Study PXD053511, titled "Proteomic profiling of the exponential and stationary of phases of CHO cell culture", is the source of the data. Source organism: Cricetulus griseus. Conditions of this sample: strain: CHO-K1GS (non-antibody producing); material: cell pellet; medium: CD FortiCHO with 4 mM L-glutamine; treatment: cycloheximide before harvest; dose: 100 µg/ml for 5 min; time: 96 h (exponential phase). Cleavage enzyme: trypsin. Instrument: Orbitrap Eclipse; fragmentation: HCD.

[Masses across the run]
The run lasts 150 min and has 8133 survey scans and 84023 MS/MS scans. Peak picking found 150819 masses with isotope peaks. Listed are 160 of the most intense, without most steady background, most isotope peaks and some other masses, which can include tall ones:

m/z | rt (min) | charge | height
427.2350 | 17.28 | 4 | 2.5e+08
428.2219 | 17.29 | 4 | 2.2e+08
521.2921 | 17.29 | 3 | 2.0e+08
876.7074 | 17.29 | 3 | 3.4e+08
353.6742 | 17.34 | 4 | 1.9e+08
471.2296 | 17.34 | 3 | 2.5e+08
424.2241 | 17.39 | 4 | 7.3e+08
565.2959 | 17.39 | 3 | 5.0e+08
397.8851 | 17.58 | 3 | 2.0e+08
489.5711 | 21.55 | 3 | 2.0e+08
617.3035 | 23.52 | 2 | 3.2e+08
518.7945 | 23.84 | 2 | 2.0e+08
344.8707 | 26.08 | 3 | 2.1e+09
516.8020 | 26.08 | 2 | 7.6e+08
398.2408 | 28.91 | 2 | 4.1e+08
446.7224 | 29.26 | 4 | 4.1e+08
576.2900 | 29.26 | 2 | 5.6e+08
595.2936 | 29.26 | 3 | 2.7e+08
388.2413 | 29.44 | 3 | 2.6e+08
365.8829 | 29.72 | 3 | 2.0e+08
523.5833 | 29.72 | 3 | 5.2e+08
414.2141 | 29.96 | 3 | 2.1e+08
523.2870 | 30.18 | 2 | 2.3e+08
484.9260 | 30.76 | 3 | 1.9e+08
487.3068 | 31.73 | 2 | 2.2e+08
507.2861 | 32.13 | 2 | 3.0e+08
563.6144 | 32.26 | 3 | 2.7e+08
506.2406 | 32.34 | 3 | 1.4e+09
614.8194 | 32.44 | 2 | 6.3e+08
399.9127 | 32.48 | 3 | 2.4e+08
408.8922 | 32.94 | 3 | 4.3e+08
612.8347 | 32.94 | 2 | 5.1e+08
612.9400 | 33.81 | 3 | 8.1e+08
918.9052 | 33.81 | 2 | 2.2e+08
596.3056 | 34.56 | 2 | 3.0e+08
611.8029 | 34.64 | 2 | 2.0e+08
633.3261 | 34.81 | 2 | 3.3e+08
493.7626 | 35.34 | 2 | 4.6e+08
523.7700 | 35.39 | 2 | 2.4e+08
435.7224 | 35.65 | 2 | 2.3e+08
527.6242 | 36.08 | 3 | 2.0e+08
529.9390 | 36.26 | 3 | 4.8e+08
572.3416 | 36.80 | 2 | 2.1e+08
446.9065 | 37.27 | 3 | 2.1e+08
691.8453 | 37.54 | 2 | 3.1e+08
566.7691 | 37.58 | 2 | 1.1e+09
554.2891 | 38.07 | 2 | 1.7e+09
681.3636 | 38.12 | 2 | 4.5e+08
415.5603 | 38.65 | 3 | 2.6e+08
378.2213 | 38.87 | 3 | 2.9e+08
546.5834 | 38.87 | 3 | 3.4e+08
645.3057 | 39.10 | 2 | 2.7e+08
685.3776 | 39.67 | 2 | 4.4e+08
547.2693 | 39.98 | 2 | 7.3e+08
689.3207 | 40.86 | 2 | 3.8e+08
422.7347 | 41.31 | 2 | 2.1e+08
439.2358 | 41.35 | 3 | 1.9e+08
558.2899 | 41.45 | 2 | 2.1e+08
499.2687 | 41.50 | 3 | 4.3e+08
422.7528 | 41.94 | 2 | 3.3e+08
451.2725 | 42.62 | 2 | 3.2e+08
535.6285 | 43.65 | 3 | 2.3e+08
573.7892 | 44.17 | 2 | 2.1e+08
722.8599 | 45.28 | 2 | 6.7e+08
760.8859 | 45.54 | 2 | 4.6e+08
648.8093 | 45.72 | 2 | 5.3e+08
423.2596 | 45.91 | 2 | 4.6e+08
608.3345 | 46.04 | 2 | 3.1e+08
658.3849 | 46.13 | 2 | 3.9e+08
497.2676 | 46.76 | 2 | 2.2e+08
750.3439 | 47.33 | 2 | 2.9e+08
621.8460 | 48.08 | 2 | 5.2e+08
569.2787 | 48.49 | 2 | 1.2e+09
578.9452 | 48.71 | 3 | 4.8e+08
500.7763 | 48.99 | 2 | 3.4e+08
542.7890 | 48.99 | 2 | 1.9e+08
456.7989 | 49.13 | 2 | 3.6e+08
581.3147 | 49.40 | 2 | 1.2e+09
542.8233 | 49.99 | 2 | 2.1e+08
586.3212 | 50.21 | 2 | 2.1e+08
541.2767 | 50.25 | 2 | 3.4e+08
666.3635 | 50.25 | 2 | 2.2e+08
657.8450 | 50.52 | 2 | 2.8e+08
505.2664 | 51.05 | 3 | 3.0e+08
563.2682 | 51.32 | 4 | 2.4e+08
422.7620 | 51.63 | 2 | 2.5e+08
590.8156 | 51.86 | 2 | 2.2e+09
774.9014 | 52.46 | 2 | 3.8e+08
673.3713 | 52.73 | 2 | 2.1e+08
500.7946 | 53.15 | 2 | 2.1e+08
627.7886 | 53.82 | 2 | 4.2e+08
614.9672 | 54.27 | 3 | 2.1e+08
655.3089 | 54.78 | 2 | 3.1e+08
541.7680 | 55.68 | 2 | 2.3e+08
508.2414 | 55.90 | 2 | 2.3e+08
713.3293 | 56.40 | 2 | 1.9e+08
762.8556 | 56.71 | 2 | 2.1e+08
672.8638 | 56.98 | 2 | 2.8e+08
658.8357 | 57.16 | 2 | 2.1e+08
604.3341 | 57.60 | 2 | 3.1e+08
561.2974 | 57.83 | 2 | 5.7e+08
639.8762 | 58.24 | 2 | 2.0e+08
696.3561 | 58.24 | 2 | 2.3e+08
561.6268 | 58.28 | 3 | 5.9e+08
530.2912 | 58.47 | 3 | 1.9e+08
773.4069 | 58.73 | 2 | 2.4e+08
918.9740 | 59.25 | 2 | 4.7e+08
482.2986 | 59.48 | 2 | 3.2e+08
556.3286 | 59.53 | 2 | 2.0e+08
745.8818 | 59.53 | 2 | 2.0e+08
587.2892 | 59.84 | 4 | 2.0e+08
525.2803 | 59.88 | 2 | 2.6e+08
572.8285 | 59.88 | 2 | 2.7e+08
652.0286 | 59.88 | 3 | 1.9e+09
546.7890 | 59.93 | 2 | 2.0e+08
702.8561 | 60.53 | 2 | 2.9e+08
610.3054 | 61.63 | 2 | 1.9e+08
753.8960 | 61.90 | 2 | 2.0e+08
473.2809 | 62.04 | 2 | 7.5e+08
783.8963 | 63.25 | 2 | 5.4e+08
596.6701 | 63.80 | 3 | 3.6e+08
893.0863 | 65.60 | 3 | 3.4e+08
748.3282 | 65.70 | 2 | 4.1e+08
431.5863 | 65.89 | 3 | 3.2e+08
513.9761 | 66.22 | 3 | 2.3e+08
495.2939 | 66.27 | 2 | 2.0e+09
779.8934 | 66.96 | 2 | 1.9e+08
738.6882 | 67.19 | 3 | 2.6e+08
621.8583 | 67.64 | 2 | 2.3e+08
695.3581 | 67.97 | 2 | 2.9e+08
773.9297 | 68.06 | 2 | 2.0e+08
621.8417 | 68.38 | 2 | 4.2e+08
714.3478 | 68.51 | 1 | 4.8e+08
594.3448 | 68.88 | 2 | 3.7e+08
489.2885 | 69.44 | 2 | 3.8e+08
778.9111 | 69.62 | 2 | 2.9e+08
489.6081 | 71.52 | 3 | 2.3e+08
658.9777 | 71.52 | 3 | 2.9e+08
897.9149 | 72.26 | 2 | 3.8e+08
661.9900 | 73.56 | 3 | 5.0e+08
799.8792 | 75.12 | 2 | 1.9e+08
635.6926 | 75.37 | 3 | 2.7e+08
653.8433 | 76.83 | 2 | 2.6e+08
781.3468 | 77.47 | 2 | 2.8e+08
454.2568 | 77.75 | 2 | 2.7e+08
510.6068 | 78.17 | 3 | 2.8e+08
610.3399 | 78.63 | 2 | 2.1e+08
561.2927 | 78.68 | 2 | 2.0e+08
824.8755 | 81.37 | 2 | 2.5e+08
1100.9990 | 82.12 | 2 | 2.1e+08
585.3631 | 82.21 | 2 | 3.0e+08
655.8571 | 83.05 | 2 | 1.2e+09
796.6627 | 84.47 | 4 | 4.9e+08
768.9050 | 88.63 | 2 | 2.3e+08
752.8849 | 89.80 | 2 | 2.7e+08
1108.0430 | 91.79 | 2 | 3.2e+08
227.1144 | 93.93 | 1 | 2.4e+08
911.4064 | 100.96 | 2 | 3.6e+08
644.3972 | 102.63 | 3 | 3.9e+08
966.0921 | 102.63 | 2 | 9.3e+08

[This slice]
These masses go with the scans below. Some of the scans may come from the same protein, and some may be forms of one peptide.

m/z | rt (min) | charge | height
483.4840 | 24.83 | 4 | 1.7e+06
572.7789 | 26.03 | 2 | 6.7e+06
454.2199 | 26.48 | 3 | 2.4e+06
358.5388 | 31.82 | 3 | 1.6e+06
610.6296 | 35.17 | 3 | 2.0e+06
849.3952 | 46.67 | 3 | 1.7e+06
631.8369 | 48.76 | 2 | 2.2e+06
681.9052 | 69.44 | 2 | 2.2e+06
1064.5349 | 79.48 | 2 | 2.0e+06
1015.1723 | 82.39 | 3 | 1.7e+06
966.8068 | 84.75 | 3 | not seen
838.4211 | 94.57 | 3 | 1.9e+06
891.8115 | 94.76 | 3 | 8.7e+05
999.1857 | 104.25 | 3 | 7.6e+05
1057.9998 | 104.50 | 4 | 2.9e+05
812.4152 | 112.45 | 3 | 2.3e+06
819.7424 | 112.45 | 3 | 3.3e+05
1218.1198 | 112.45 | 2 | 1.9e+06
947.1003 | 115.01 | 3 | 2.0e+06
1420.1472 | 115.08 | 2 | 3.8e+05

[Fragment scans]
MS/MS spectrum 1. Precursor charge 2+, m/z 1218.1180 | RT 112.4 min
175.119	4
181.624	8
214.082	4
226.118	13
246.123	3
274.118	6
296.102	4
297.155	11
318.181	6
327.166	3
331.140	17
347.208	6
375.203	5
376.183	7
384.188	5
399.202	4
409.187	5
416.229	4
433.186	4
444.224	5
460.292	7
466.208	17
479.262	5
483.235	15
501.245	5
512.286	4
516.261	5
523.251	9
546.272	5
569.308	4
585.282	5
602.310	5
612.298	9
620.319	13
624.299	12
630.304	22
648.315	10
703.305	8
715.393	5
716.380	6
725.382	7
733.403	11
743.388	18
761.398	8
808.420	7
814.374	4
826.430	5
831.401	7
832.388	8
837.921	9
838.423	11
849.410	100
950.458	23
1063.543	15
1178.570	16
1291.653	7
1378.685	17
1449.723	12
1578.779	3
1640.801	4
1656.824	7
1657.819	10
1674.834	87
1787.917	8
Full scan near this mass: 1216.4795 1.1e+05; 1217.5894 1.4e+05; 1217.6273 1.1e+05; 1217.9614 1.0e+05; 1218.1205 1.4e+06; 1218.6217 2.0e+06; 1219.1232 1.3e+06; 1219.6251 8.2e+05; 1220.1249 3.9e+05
Sequence: SWGLGFLPQASIDLTPQTFNDK (confidence 99%)
Ions assigned: int(PQ) (226.118); a2 (246.123); b2 (274.118); int(PQA) (297.155); int(LGF) (318.181); int(TPQ) (327.166); b3 (331.140); int(GLGF) (375.203); y3 (376.183); int(PQAS) (384.188); a4 (416.229); b4 (444.224); b5-H2O (483.235); b5 (501.245); y4 (523.251); int(PQASID) (612.298); a6 (620.319); y5 (624.299); b6-H2O (630.304); b6 (648.315); int(PQTFND) (703.305); a7 (733.403); b7-H2O (743.388); b7 (761.398); y7-H2O (831.401); y7-NH3 (832.388); y15^2+ (837.921); y15^2+ isotope (838.423); y7 (849.410); y8 (950.458); y9 (1063.543); y10 (1178.570); y11 (1291.653); y12 (1378.685); y13 (1449.723); y15-H2O (1656.824); y15-NH3 (1657.819); y15 (1674.834); y16 (1787.917)

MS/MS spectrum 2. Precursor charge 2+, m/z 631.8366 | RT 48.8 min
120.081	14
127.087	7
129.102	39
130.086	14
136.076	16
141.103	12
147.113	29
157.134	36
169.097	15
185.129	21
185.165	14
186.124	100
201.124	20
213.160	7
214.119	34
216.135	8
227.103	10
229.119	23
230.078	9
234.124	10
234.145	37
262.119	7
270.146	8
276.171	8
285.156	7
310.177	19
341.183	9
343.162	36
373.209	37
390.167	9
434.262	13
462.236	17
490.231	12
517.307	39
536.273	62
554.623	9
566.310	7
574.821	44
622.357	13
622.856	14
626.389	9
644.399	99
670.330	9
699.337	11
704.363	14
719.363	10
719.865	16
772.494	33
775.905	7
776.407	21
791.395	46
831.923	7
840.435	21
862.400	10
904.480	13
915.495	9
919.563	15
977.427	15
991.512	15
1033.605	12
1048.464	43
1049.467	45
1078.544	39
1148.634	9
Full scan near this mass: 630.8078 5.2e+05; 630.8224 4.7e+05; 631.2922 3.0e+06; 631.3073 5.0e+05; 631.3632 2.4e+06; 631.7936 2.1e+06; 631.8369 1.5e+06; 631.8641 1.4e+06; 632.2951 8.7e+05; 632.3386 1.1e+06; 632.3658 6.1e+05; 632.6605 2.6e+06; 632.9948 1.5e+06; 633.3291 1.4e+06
Sequence: ALSSLSAPYPEK (confidence 99%)
Ions assigned: y1-H2O (129.102); y1-NH3 (130.086); imm. Y (136.076); y1 (147.113); a2 (157.134); b2 (185.129); b4-H2O (341.183); y3 (373.209); int(YPE) (390.167); y4 (536.273); y6 (704.363); y7 (791.395); y8 (904.480); y9 (991.512); y10 (1078.544)
Further peaks fit a co-eluting peptide: IDNFKPLSLSK [z=2] - b2 (229.119); y2 (234.145); b3 (343.162); y4 (434.262); b4 (490.231); y6 (644.399); y7 (772.494); b8 (915.495); y8 (919.563); y9 (1033.605); y10 (1148.634)

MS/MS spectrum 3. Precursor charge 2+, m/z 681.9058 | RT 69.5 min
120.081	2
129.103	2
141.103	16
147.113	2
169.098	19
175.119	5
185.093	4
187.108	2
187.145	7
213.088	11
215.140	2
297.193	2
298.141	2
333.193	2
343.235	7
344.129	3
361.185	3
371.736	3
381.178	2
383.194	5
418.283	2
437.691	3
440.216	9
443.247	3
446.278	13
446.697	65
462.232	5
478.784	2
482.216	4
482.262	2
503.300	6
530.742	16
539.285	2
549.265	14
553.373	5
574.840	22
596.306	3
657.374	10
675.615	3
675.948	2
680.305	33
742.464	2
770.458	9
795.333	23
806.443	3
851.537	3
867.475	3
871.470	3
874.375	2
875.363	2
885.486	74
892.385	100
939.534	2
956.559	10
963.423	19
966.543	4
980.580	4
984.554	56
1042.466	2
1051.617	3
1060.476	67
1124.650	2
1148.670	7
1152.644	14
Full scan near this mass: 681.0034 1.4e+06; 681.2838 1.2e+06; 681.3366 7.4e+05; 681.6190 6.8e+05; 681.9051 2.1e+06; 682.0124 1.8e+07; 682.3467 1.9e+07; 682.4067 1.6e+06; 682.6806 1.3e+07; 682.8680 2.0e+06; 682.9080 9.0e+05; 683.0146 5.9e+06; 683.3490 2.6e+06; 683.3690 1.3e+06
Sequence: TIPAEANIPIPVK (confidence 90%)
Ions assigned: y1-H2O (129.103); y1 (147.113); a2 (187.145); b2 (215.140); y3 (343.235); y5 (553.373); y11^2+ (574.840); y8 (851.537); y9 (980.580); y10 (1051.617); y11 (1148.670)
Further peaks fit a co-eluting peptide: KGFIGPGIDVPAPDMSTGER [z=3] - y1 (175.119); b3 (333.193); y3 (361.185); b4 (446.278); y4 (462.232); b5 (503.300); y5 (549.265); b7 (657.374); y6 (680.305); b8 (770.458); y7 (795.333); b9 (885.486); y8 (892.385); y9 (963.423); b10 (984.554); y10 (1060.476); b12 (1152.644)

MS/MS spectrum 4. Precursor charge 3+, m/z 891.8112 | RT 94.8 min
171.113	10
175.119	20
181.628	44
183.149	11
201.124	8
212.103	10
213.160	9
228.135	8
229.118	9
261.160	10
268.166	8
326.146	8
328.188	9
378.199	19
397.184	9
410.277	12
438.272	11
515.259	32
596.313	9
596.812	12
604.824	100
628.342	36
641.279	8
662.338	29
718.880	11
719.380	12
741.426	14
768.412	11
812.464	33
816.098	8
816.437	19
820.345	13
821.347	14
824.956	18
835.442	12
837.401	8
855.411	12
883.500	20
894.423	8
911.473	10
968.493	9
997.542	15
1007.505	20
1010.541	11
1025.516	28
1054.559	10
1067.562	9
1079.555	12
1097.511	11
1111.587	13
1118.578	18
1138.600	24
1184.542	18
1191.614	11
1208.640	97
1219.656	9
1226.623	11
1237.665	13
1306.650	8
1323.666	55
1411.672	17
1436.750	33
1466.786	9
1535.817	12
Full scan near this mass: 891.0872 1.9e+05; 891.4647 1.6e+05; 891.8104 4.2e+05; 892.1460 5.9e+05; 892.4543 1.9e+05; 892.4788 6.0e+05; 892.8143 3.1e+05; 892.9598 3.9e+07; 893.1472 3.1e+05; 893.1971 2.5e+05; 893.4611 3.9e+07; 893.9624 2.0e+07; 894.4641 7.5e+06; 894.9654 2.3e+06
Sequence: GLGPIEEDTILVIDPNNAAILHSSGK (confidence 99%)
Ions assigned: b2 (171.113); int(ID-CO) (201.124); int(PN) (212.103); int(LV) (213.160); b3 (228.135); int(ID) (229.118); int(LGP) (268.166); int(PNN) (326.146); int(VID) (328.188); y4 (378.199); int(PNNA) (397.184); a5 (410.277); b5 (438.272); y5 (515.259); y12-NH3^2+ (596.313); y12-NH3^2+ isotope (596.812); y12^2+ (604.824); y6 (628.342); y13^2+ (662.338); y14^2+ (718.880); y14^2+ isotope (719.380); y7 (741.426); y15^2+ (768.412); y8 (812.464); y23^3+ (816.098); y16-NH3^2+ (816.437); y16^2+ (824.956); y9 (883.500); b9-H2O (894.423); y10 (997.542); b10-H2O (1007.505); b10 (1025.516); y11 (1111.587); y21^2+ (1118.578); b11 (1138.600); y12-NH3 (1191.614); y12 (1208.640); b12-H2O (1219.656); b12 (1237.665); y13-NH3 (1306.650); y13 (1323.666); y14 (1436.750); y15 (1535.817)

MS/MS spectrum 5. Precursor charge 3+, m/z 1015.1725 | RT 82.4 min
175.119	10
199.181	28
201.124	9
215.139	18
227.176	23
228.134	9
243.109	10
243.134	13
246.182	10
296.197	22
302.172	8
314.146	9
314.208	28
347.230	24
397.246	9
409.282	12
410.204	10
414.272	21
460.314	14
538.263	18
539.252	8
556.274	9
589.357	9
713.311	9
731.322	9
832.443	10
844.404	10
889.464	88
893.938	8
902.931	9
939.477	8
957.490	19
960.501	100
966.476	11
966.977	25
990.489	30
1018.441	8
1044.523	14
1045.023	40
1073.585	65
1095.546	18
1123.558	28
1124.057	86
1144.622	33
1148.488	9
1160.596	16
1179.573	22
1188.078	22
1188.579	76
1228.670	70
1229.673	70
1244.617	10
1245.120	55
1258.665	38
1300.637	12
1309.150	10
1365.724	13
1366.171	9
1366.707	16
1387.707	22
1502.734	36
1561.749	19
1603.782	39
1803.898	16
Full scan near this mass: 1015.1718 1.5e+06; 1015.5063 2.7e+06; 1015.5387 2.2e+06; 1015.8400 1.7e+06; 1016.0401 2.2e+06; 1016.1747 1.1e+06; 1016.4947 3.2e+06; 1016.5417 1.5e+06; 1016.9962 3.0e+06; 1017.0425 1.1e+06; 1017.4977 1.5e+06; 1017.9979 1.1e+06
Sequence: ELANQLEGTGVTC[+57.0215]YAAHPGPVNSELFLR (confidence 90%)
Ions assigned: y1 (175.119); a2 (215.139); b2 (243.134); int(ANQ) (314.146); b4-H2O (410.204); b5-H2O (538.263); b5-NH3 (539.252); b5 (556.274); y17^2+ (966.476); y17^2+ isotope (966.977); y19^2+ (1044.523); y21^2+ (1123.558); y22-NH3^2+ (1179.573); y22^2+ (1188.078); y11 (1228.670); y11 isotope (1229.673); y23^2+ (1244.617); y12 (1365.724)
Further peaks fit a co-eluting peptide: LISLTDENALAGNEELTVK [z=2] - b2 (227.176); y2 (246.182); b3 (314.208); y3 (347.230); y4 (460.314); y5 (589.357); y7 (832.443); y8 (889.464); b9 (957.490); y9 (960.501); y10 (1073.585); y11 (1144.622); y12 (1258.665); y13 (1387.707); y14 (1502.734); y15 (1603.782); y17 (1803.898)

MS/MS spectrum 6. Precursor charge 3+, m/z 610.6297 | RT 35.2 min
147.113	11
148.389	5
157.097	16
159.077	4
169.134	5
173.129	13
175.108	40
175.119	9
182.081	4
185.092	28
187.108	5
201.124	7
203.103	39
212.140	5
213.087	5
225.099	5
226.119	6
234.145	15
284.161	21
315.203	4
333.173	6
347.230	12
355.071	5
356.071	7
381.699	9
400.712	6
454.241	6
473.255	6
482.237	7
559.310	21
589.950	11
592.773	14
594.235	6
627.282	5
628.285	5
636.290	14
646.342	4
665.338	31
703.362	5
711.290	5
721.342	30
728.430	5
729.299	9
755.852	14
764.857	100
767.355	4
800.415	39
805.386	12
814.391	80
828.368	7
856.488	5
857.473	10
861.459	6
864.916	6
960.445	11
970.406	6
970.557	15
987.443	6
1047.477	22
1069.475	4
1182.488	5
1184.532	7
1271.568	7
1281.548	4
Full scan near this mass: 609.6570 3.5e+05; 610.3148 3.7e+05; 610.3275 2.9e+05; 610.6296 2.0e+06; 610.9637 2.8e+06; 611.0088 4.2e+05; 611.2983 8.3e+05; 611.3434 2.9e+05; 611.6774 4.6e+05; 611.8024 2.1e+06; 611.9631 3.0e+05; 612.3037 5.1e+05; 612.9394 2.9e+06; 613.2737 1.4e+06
Sequence: TTVSGLSHSC[+57.0215]PGSPDLSK (confidence 99%)
Ions assigned: y1 (147.113); int(TV-CO) (173.129); a2 (175.108); b2-H2O (185.092); int(VS) (187.108); int(TV) (201.124); b2 (203.103); int(PD) (213.087); int(SH) (225.099); y2 (234.145); b3-H2O (284.161); y3 (347.230); y8^2+ (400.712); b6 (559.310); b12^2+ (592.773); b13-H2O^2+ (627.282); b13^2+ (636.290); b7 (646.342); y7 (703.362); y14^2+ (721.342); y15-H2O^2+ (755.852); y15^2+ (764.857); y8 (800.415); y16-H2O^2+ (805.386); y16^2+ (814.391); y17^2+ (864.916); y9 (960.445); y10 (1047.477); b12 (1184.532); b13 (1271.568)
Further peaks fit a co-eluting peptide: ARPEPNPVIEGDLKPAK [z=3] - y3 (315.203); b4 (454.241); b6 (665.338); y7 (728.430); y8 (857.473); b8 (861.459); y9 (970.557)

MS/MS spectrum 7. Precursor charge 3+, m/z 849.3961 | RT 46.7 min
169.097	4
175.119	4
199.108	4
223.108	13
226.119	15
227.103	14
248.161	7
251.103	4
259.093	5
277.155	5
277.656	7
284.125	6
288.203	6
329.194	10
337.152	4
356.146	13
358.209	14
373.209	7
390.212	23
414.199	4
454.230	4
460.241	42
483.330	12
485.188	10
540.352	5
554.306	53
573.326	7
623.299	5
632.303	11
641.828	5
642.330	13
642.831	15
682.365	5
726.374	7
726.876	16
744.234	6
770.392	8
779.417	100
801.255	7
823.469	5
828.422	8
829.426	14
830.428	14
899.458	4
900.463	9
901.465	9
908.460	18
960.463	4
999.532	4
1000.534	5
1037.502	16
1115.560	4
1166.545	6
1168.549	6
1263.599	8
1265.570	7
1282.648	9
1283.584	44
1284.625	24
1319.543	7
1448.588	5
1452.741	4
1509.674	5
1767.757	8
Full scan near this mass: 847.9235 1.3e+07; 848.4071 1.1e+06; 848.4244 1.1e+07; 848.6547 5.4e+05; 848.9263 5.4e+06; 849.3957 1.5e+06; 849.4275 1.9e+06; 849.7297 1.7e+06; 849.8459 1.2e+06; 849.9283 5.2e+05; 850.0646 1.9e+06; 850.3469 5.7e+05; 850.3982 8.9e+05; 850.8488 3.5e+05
Sequence: KLAGLGPGEDDDDPEEEPQPQGPR (confidence 99%)
Ions assigned: y1 (175.119); int(PE-CO) (199.108); int(PQ) (226.119); int(PE) (227.103); int(EE) (259.093); y5^2+ (277.656); int(PGE) (284.125); y3 (329.194); int(PEE) (356.146); y7^2+ (390.212); b5 (483.330); int(PEEE) (485.188); b6 (540.352); y5 (554.306); y11-H2O^2+ (623.299); y11^2+ (632.303); y6 (682.365); y7 (779.417); b9 (823.469); y8 (908.460); y9 (1037.502); y10 (1166.545); b12 (1168.549); y11 (1263.599); b13-H2O (1265.570); b13 (1283.584); b15 (1509.674); b17 (1767.757)

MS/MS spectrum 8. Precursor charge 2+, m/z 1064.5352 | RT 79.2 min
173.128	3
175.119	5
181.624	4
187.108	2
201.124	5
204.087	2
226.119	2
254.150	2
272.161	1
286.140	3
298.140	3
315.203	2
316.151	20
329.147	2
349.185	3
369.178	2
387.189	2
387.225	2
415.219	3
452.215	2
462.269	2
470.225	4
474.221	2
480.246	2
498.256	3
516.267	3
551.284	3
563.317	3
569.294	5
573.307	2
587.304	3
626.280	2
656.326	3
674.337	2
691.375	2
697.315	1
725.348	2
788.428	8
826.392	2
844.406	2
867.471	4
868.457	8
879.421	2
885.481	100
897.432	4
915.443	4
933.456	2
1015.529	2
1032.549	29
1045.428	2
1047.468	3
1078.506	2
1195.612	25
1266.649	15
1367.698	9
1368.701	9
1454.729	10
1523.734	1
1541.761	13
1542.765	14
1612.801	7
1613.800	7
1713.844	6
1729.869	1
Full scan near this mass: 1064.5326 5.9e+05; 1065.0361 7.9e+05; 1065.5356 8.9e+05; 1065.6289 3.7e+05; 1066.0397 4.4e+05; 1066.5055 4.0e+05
Sequence: SLDVTASSTAYFPPGATLSSR (confidence 99%)
Ions assigned: a2 (173.128); y1 (175.119); b2 (201.124); int(PGA) (226.119); int(VTA-H2O) (254.150); int(VTA) (272.161); b3-H2O (298.140); b3 (316.151); y3 (349.185); int(DVTA) (387.189); a4 (387.225); b4 (415.219); y4 (462.269); b5-H2O (498.256); b5 (516.267); y5 (563.317); b6-H2O (569.294); b6 (587.304); b7-H2O (656.326); b7 (674.337); y7 (691.375); y8 (788.428); b9-H2O (844.406); y9-H2O (867.471); y9-NH3 (868.457); y9 (885.481); b10-H2O (915.443); b10 (933.456); y10-NH3 (1015.529); y10 (1032.549); b11-H2O (1078.506); y11 (1195.612); y12 (1266.649); y13 (1367.698); y13 isotope (1368.701); y14 (1454.729); y15 (1541.761); y15 isotope (1542.765); y16 (1612.801); y16 isotope (1613.800); y17 (1713.844)

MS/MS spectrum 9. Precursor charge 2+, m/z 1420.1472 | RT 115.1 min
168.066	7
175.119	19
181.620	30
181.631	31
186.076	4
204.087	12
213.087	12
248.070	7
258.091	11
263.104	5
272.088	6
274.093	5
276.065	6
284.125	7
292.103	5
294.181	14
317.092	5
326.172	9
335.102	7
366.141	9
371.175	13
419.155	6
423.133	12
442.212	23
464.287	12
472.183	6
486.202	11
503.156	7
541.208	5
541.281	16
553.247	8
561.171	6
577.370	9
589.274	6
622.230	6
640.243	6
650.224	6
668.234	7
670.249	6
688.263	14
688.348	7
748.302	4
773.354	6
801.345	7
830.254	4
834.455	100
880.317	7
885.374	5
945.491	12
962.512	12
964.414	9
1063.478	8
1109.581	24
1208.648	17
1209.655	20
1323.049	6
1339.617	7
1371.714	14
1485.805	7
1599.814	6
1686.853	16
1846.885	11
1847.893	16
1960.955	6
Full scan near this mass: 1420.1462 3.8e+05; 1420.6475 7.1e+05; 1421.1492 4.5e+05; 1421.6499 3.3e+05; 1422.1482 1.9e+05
Sequence: FDC[+57.0215]SSAPDIC[+57.0215]SDLYVFQPC[+57.0215]LAVFK (confidence 99%)
Ions assigned: b2 (263.104); int(APD) (284.125); y2 (294.181); int(C[+57.0215]SS-H2O) (317.092); int(PDI) (326.172); int(C[+57.0215]SS) (335.102); int(PC[+57.0215]L) (371.175); b3 (423.133); int(PC[+57.0215]LA) (442.212); y4 (464.287); int(PDIC[+57.0215]) (486.202); int(PC[+57.0215]LAV) (541.281); y5 (577.370); a6 (640.243); b6-H2O (650.224); b6 (668.234); int(PDIC[+57.0215]SD) (688.263); int(PC[+57.0215]LAVF) (688.348); y7 (834.455); b8 (880.317); y8-NH3 (945.491); y8 (962.512); y9 (1109.581); y10 (1208.648); y10 isotope (1209.655); y11 (1371.714); y13 (1599.814); y14 (1686.853); y15 (1846.885); y15 isotope (1847.893)

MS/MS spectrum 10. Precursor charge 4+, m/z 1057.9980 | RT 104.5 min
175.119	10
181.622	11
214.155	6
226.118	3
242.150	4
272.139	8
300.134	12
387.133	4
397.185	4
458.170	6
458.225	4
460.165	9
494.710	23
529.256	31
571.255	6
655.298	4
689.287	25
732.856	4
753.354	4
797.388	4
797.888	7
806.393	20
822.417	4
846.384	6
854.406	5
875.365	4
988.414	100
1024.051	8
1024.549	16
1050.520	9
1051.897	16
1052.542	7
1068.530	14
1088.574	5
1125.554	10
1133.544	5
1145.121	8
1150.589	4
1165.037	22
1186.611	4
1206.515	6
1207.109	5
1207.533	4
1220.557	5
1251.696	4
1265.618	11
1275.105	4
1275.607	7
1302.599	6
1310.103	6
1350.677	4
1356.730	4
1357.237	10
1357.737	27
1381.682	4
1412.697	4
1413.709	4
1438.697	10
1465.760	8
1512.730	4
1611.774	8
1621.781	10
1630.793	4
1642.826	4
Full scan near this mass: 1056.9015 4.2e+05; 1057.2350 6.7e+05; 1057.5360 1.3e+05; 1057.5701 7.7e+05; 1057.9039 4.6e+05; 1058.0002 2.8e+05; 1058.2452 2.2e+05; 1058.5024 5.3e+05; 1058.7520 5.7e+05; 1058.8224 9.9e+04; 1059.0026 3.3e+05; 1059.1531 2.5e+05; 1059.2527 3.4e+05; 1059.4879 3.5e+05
Sequence: ESVNSHVTTLGPQNFPANDKEPWLVDFFAP[+15.9949]WC[+57.0215]PPC[+57.0215]R (confidence 40%); alternatively something else (confidence 60%)
Ions assigned: y1 (175.119); int(PQ) (226.118); int(P[+15.9949]W-CO) (272.139); int(P[+15.9949]W) (300.134); int(GPQN) (397.185); int(P[+15.9949]WC[+57.0215]) (460.165); y7^2+ (494.710); y4 (529.256); y5 (689.287); b14^2+ (732.856); b7 (753.354); b15-H2O^2+ (797.388); b15-H2O^2+ isotope (797.888); b15^2+ (806.393); b8 (854.406); y6 (875.365); y7 (988.414); b10-H2O (1050.520); b10 (1068.530); b11 (1125.554); b21^2+ (1133.544); y9 (1206.515); b23^2+ (1275.105); b23^2+ isotope (1275.607); b13 (1350.677); b26^2+ (1438.697); b15 (1611.774)

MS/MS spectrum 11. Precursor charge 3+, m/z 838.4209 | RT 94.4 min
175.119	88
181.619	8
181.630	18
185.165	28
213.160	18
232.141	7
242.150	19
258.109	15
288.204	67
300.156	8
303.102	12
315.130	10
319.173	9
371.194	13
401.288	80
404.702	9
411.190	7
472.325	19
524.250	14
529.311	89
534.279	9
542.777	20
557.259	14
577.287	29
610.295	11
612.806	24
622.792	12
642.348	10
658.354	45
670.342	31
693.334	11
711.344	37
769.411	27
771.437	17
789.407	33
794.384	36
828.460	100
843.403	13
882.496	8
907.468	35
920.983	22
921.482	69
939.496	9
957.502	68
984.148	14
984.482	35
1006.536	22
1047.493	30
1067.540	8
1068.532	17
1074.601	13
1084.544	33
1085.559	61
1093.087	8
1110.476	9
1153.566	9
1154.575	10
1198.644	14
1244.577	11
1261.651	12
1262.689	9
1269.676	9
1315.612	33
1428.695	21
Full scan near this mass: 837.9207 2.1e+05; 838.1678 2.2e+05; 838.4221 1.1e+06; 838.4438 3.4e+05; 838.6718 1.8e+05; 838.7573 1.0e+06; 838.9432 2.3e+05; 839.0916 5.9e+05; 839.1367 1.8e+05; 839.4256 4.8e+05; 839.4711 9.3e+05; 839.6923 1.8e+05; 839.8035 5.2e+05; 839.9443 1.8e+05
Sequence: APQGGAQTPLYC[+57.0215]ALQEGIEPLSGR (confidence 98%)
Ions assigned: y1 (175.119); y2 (232.141); int(LQ) (242.150); int(QE) (258.109); int(EGI) (300.156); int(QEG) (315.130); y3 (319.173); int(LQE) (371.194); y5 (529.311); y10-H2O^2+ (534.279); b7 (610.295); y6 (658.354); b8-H2O (693.334); b8 (711.344); y7 (771.437); y8 (828.460); b10 (921.482); y9-H2O (939.496); y9 (957.502); y10-H2O (1067.540); y10-NH3 (1068.532); b11 (1084.544); y10 (1085.559); y11 (1198.644); b12 (1244.577); y12 (1269.676); b13 (1315.612); b14 (1428.695)

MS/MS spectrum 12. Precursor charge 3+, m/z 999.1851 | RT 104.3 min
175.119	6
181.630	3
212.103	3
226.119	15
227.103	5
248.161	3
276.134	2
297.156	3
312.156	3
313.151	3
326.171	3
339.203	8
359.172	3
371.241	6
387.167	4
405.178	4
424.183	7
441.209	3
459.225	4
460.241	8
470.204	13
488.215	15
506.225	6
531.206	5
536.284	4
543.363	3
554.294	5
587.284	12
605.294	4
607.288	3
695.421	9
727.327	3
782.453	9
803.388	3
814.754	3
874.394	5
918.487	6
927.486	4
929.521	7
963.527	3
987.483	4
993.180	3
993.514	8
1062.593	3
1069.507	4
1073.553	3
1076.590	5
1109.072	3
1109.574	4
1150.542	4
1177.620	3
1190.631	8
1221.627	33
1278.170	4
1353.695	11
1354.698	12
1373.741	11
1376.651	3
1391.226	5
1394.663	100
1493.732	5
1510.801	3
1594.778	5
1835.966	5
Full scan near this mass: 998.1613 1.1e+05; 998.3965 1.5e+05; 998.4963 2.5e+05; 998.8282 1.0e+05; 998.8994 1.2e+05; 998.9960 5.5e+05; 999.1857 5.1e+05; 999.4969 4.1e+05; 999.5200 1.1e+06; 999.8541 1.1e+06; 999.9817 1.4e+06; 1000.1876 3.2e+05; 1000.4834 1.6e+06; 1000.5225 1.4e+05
Sequence: QSPQLPQAFYPVEHPVDVTFGDILAAR (confidence 99%)
Ions assigned: y1 (175.119); int(PQA) (297.156); int(PVD) (312.156); b3 (313.151); int(PVE) (326.171); int(PQL) (339.203); b4-NH3 (424.183); b4 (441.209); b5-H2O (536.284); y5 (543.363); b5 (554.294); int(PQAFY) (607.288); b14-NH3^2+ (803.388); y17^2+ (918.487); y25^3+ (927.486); y9 (963.527); p-H2O^3+ (993.180); p-NH3^3+ (993.514); y10 (1062.593); y19^2+ (1073.553); y20^2+ (1109.072); y20^2+ isotope (1109.574); y11 (1177.620); y22^2+ (1221.627); y23^2+ (1278.170); y13 (1373.741); y14 (1510.801); y17 (1835.966)

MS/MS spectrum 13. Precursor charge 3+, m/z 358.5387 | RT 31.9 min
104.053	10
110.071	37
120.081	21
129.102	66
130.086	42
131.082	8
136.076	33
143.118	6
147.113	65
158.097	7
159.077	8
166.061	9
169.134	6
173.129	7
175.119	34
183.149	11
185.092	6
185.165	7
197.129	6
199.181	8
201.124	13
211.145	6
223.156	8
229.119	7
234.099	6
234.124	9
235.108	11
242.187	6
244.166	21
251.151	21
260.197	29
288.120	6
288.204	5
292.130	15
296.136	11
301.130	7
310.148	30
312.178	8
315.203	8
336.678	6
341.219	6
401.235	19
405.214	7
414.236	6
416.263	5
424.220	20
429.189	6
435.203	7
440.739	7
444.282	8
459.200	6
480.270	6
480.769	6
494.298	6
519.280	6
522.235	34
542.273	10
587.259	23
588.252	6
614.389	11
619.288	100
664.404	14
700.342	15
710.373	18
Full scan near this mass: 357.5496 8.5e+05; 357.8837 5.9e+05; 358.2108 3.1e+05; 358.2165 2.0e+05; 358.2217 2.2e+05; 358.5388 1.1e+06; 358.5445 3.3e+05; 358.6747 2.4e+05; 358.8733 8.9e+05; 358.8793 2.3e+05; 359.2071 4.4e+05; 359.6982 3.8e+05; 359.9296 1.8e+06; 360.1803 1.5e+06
Sequence: LLHSEAYLK (confidence 99%)
Ions assigned: imm. H (110.071); y1-H2O (129.102); y1-NH3 (130.086); imm. Y (136.076); y1 (147.113); a2 (199.181); y2-H2O (242.187); y2 (260.197); int(SEA) (288.120); y7^2+ (424.220); y4 (494.298); y6 (710.373)

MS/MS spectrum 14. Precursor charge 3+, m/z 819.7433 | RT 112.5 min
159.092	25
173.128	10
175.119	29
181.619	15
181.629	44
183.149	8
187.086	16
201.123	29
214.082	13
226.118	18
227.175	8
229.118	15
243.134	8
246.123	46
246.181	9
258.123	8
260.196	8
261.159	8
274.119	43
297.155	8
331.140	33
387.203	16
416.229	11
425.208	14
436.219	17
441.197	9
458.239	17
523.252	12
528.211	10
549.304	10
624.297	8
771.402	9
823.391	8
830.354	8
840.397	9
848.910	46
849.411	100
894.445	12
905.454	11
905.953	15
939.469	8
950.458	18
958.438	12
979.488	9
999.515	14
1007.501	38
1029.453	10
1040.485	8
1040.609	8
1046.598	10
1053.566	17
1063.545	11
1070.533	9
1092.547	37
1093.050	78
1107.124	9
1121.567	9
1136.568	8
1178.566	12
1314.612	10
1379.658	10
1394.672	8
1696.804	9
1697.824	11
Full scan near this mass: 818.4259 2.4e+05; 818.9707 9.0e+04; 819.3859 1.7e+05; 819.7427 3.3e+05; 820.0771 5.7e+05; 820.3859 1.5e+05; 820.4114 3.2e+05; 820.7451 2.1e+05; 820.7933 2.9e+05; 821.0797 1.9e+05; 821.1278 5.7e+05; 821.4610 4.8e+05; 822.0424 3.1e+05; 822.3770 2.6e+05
Sequence: SWGLGFLPQASIDLTPQTFNDK, carrying a sodium ion in place of a proton (+21.982 Da) at an undetermined site (confidence 40%); alternatively something else (confidence 60%)
Ions assigned: imm. W (159.092); int(SI-CO) (173.128); int(SI) (201.123); int(PQ) (226.118); a2 (246.123); int(FL) (261.159); b2 (274.119); int(PQA) (297.155); b3 (331.140); y7^2+ (425.208); y4 (523.252); y5 (624.297); y15-NH3^2+ (840.397); y15^2+ (848.910); y7 (849.411); y16^2+ (905.454); y16^2+ isotope (905.953); y8 (950.458); y18^2+ (1007.501); y9 (1063.545); y20^2+ (1092.547); y20^2+ isotope (1093.050); b13 (1394.672); y15 (1696.804)

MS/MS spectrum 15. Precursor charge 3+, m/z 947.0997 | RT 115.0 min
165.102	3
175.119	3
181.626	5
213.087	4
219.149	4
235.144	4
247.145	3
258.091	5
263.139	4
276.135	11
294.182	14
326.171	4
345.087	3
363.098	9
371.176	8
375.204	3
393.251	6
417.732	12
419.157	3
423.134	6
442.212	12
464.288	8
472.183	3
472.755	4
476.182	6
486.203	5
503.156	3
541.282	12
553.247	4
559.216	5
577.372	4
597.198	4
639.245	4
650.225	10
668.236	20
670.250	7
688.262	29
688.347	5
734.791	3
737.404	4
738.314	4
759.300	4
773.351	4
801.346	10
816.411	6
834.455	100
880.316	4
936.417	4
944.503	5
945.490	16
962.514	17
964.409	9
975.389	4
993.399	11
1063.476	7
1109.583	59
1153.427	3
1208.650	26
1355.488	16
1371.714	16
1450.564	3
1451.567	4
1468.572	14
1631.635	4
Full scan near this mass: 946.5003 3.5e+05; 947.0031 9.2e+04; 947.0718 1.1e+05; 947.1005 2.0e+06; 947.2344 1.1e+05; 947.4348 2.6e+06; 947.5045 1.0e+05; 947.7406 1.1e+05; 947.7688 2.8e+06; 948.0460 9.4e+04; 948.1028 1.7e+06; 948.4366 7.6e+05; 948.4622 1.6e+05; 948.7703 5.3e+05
Same neutral mass as scan 9, at another charge and at about the same time. Recurring here: scan 9's y2, y4, y5, y7, y8, y9, y10 and y11.
Sequence: FDC[+57.0215]SSAPDIC[+57.0215]SDLYVFQPC[+57.0215]LAVFK (confidence 99%)
Ions assigned: int(PD) (213.087); int(VF-CO) (219.149); int(YV-CO) (235.144); int(VF) (247.145); int(PC[+57.0215]) (258.091); int(YV) (263.139); int(FQ) (276.135); y2 (294.182); int(PDI) (326.171); int(DC[+57.0215]S-H2O) (345.087); int(DC[+57.0215]S) (363.098); int(PC[+57.0215]L) (371.176); int(VFQ) (375.204); y3 (393.251); y7^2+ (417.732); b3 (423.134); int(PC[+57.0215]LA) (442.212); y4 (464.288); int(DIC[+57.0215]S) (476.182); int(PDIC[+57.0215]) (486.203); int(PC[+57.0215]LAV) (541.282); y5 (577.372); b5 (597.198); b6-H2O (650.225); b6 (668.236); int(PDIC[+57.0215]SD) (688.262); int(PC[+57.0215]LAVF) (688.347); y6 (737.404); y7 (834.455); b8 (880.316); y8-NH3 (945.490); y8 (962.514); b9-H2O (975.389); b9 (993.399); y9 (1109.583); b10 (1153.427); y10 (1208.650); b12 (1355.488); y11 (1371.714); b13-H2O (1450.564); b13-H2O isotope (1451.567); b13 (1468.572); b14 (1631.635)

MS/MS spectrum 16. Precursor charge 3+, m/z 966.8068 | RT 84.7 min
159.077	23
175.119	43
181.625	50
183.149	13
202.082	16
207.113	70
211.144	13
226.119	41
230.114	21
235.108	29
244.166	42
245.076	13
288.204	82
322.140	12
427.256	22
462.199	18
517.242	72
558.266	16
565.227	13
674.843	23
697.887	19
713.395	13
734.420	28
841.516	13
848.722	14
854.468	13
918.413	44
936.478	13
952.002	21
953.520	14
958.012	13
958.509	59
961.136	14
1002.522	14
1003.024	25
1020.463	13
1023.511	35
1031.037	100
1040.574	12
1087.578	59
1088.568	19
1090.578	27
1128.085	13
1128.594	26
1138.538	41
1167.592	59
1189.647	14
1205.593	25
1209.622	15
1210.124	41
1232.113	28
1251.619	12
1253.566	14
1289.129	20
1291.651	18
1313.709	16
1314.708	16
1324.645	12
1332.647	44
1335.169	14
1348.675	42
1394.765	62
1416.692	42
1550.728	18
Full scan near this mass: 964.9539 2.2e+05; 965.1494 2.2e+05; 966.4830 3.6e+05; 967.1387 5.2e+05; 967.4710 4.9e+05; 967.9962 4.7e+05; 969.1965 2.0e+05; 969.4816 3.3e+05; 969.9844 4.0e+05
Sequence: SFSNEC[+57.0215]LGTTRPVTPIDSSDFALDIR (confidence 99%)
Ions assigned: int(GT) (159.077); y1 (175.119); int(PI-CO) (183.149); int(SN) (202.082); a2 (207.113); int(PI) (211.144); b2 (235.108); y2 (288.204); b3 (322.140); b5 (565.227); y12^2+ (674.843); y6 (734.420); y8 (936.478); y17^2+ (952.002); p-NH3^3+ (961.136); y18^2+ (1002.522); y18^2+ isotope (1003.024); y9 (1023.511); y19^2+ (1031.037); y20^2+ (1087.578); y10 (1138.538); y21^2+ (1167.592); y22^2+ (1232.113); y11 (1251.619); b11 (1253.566); y23^2+ (1289.129); y24^2+ (1332.647); y12 (1348.675); b14 (1550.728)

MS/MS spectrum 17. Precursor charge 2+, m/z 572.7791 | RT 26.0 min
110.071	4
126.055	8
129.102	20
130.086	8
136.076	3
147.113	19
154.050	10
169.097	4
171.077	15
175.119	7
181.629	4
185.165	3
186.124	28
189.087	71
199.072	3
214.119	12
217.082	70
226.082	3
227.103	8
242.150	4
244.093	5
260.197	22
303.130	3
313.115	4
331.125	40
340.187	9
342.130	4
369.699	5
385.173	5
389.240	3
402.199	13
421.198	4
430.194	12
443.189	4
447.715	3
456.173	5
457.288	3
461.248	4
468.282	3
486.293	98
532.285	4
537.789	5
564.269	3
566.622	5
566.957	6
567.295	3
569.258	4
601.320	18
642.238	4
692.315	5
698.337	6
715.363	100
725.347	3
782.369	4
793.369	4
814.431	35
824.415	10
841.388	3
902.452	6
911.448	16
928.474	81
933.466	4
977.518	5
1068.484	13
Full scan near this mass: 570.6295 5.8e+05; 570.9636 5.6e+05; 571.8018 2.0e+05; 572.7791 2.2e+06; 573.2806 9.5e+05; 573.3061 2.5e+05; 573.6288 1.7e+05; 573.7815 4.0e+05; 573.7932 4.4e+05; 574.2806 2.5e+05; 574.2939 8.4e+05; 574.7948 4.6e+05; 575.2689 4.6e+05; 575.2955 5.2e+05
Sequence: SENVNDPELK (confidence 99%)
Ions assigned: y1-H2O (129.102); y1-NH3 (130.086); y1 (147.113); int(NV-CO) (186.124); a2 (189.087); b2-H2O (199.072); int(NV) (214.119); b2 (217.082); int(EN-H2O) (226.082); int(PE) (227.103); int(EN) (244.093); y2 (260.197); a3 (303.130); b3-H2O (313.115); b3 (331.125); int(PEL) (340.187); int(DPE) (342.130); y3 (389.240); a4 (402.199); b4 (430.194); int(NVND) (443.189); int(NDPE) (456.173); y4-H2O (468.282); y4 (486.293); p-NH3^2+ (564.269); y5 (601.320); b6-NH3 (642.238); y6-NH3 (698.337); y6 (715.363); y7 (814.431); y8-NH3 (911.448); y8 (928.474)

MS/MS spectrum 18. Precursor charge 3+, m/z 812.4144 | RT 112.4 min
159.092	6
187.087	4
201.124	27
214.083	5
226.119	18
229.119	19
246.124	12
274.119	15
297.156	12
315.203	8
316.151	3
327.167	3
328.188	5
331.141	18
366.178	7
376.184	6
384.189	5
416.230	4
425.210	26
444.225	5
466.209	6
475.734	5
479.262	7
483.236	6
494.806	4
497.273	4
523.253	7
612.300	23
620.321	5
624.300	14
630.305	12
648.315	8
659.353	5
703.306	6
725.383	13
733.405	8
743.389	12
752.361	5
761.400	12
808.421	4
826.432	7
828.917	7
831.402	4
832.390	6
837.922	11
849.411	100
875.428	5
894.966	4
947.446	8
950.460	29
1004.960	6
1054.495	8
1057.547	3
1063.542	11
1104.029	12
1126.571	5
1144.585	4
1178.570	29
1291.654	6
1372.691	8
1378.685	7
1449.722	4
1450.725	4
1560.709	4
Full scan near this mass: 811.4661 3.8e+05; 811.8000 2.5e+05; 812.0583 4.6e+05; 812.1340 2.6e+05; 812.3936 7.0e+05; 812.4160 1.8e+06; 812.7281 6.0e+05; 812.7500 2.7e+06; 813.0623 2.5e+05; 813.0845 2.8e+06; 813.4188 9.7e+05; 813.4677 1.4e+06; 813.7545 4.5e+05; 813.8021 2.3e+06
Same neutral mass as scan 1, in a different charge state and at about the same time. Shared peaks include scan 1's y7, y8, y9, y10, y11, y12, y13 and y15^2+.
Sequence: SWGLGFLPQASIDLTPQTFNDK (confidence 99%)
Ions assigned: imm. W (159.092); int(SI) (201.124); int(PQ) (226.119); a2 (246.124); b2 (274.119); int(PQA) (297.156); int(SID) (316.151); int(TPQ) (327.167); b3 (331.141); y3 (376.184); int(PQAS) (384.189); a4 (416.230); y7^2+ (425.210); b4 (444.225); y8^2+ (475.734); b5-H2O (483.236); int(PQASI) (497.273); y4 (523.253); int(PQASID) (612.300); a6 (620.321); y5 (624.300); b6-H2O (630.305); b6 (648.315); int(PQTFND) (703.306); a7 (733.405); b7-H2O (743.389); y6 (752.361); b7 (761.400); y15-H2O^2+ (828.917); y7-H2O (831.402); y7-NH3 (832.390); y15^2+ (837.922); y7 (849.411); y8 (950.460); b10 (1057.547); y9 (1063.542); b11-H2O (1126.571); b11 (1144.585); y10 (1178.570); y11 (1291.654); b13 (1372.691); y12 (1378.685); y13 (1449.722); y13 isotope (1450.725)
Further peaks fit a co-eluting peptide: DIVVDPVHGFMYWTDWGTPAK [z=3] - b2 (229.119); y3 (315.203); b3 (328.188); y6 (659.353); y8 (875.428)

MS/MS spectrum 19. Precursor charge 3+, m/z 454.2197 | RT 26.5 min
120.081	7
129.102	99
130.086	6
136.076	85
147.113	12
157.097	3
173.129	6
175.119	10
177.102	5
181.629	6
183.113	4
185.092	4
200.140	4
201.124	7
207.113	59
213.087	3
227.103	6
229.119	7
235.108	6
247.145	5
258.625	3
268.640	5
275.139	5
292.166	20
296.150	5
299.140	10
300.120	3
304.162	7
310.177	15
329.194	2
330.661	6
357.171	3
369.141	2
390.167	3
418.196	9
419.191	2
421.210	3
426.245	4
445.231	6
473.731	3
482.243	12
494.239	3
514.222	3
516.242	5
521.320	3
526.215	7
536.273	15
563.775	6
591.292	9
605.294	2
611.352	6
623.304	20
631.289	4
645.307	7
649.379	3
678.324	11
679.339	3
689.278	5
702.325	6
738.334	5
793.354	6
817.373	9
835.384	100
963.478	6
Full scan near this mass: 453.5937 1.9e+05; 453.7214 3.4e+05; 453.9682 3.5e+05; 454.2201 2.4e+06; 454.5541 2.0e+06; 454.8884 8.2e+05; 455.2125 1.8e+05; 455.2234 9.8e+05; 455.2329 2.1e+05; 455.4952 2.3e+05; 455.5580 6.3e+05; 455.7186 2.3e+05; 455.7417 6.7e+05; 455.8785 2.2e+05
Sequence: AYYKPDSPEYK (confidence 99%)
Ions assigned: y1-H2O (129.102); y1-NH3 (130.086); imm. Y (136.076); y1 (147.113); int(SP-CO) (157.097); int(SP) (185.092); a2 (207.113); int(PD) (213.087); int(PE) (227.103); b2 (235.108); y4^2+ (268.640); y2-H2O (292.166); int(PDS) (300.120); y2 (310.177); int(PEY) (390.167); y7^2+ (418.196); y3-H2O (421.210); y8-NH3^2+ (473.731); y8^2+ (482.243); int(PDSPE) (526.215); y4 (536.273); y9^2+ (563.775); y5-H2O (605.294); y5 (623.304); y10^2+ (645.307); int(PDSPEY) (689.278); y7-H2O (817.373); y7 (835.384); y8 (963.478)

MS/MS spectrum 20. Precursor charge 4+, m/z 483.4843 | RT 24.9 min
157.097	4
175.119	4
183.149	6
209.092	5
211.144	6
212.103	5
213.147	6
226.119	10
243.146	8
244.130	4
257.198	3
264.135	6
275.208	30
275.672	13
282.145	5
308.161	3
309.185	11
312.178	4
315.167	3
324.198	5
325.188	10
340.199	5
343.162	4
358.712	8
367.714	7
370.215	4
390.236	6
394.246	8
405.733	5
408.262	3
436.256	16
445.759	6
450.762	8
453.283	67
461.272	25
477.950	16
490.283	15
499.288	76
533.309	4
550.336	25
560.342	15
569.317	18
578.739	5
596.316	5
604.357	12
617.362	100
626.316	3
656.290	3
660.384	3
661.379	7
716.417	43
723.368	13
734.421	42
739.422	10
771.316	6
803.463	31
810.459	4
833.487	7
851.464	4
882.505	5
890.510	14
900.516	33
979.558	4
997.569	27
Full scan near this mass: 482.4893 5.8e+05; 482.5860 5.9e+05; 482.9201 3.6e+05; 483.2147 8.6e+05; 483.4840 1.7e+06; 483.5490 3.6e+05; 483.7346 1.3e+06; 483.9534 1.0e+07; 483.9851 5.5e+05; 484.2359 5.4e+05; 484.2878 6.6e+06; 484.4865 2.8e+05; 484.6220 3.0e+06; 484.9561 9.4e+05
Sequence: EAEKSEDSSGTAGLSGLHR (confidence 90%)
Ions assigned: y1 (175.119); y2 (312.178); y7^2+ (370.215); y8^2+ (405.733); y5 (569.317); b6-H2O (656.290); y7 (739.422); b7-H2O (771.316); y8 (810.459)
Further peaks fit a co-eluting peptide: KNPLPPSVGVADKK [z=3] - b2 (243.146); y2 (275.208); b3 (340.199); y3 (390.236); b4 (453.283); y4 (461.272); b5 (550.336); y5 (560.342); y6 (617.362); b7 (734.421); y8 (803.463); b8 (833.487); b9 (890.510); y9 (900.516); y10 (997.569)

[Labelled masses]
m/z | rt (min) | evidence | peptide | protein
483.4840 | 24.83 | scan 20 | EAEKSEDSSGTAGLSGLHR | Pbrm1
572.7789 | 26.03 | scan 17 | SENVNDPELK | DnaJ homolog subfamily C member 10 (A0A061HZF8)
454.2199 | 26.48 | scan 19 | AYYKPDSPEYK | Pbrm1
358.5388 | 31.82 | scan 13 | LLHSEAYLK | Pbrm1
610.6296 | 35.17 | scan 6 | TTVSGLSHSC[+57.0215]PGSPDLSK | Dhrs13
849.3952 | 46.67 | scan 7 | KLAGLGPGEDDDDPEEEPQPQGPR | Dhrs13
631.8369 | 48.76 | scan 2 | ALSSLSAPYPEK | Dhrs13
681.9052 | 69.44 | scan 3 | TIPAEANIPIPVK | Pam
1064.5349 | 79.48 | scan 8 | SLDVTASSTAYFPPGATLSSR | DnaJ homolog subfamily C member 10 (A0A061HZF8)
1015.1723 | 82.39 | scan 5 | ELANQLEGTGVTC[+57.0215]YAAHPGPVNSELFLR | Dhrs13
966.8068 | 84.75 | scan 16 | SFSNEC[+57.0215]LGTTRPVTPIDSSDFALDIR | Pam
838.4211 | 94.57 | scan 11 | APQGGAQTPLYC[+57.0215]ALQEGIEPLSGR | Dhrs13
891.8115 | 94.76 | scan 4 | GLGPIEEDTILVIDPNNAAILHSSGK | Pam
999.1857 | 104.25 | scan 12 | QSPQLPQAFYPVEHPVDVTFGDILAAR | Pam
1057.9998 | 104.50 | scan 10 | ESVNSHVTTLGPQNFPANDKEPWLVDFFAP[+15.9949]WC[+57.0215]PPC[+57.0215]R (only a guess) | DnaJ homolog subfamily C member 10 (A0A061HZF8), if the peptide is right
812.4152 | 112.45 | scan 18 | SWGLGFLPQASIDLTPQTFNDK | DnaJ homolog subfamily C member 10 (A0A061HZF8)
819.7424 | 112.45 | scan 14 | SWGLGFLPQASIDLTPQTFNDK, carrying a sodium ion in place of a proton (+21.982 Da) at an undetermined site (only a guess) | DnaJ homolog subfamily C member 10 (A0A061HZF8), if the peptide is right
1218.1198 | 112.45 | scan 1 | SWGLGFLPQASIDLTPQTFNDK | DnaJ homolog subfamily C member 10 (A0A061HZF8)
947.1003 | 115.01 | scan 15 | FDC[+57.0215]SSAPDIC[+57.0215]SDLYVFQPC[+57.0215]LAVFK | DnaJ homolog subfamily C member 10 (A0A061HZF8)
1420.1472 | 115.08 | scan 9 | FDC[+57.0215]SSAPDIC[+57.0215]SDLYVFQPC[+57.0215]LAVFK | DnaJ homolog subfamily C member 10 (A0A061HZF8)

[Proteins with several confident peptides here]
- Scans 1, 8, 9, 15, 17 and 18: 4 peptides of DnaJ homolog subfamily C member 10 (H671_6g15452, A0A061HZF8). These scans cover residues 303-323, 376-385, 401-424 and 662-683 of its 838 residues. Scans 10 and 14 may belong here too.
- Scans 2, 5, 6, 7 and 11: 5 peptides of Dehydrogenase/reductase SDR family member 13 (Dhrs13, A0A9J7GD64). These scans cover residues 210-237, 257-280 and 309-362 of its 377 residues.
- Scans 3, 4, 12 and 16: 4 peptides of Peptidylglycine alpha-amidating monooxygenase (Pam, A0A8C2LX73). These scans cover residues 40-65, 264-290, 343-355 and 551-576 of its 978 residues.
- Scans 13, 19 and 20: 3 peptides of Protein polybromo-1 (Pbrm1, A0A9J7HAJ0). These scans cover residues 131-141, 946-964 and 1623-1631 of its 1708 residues.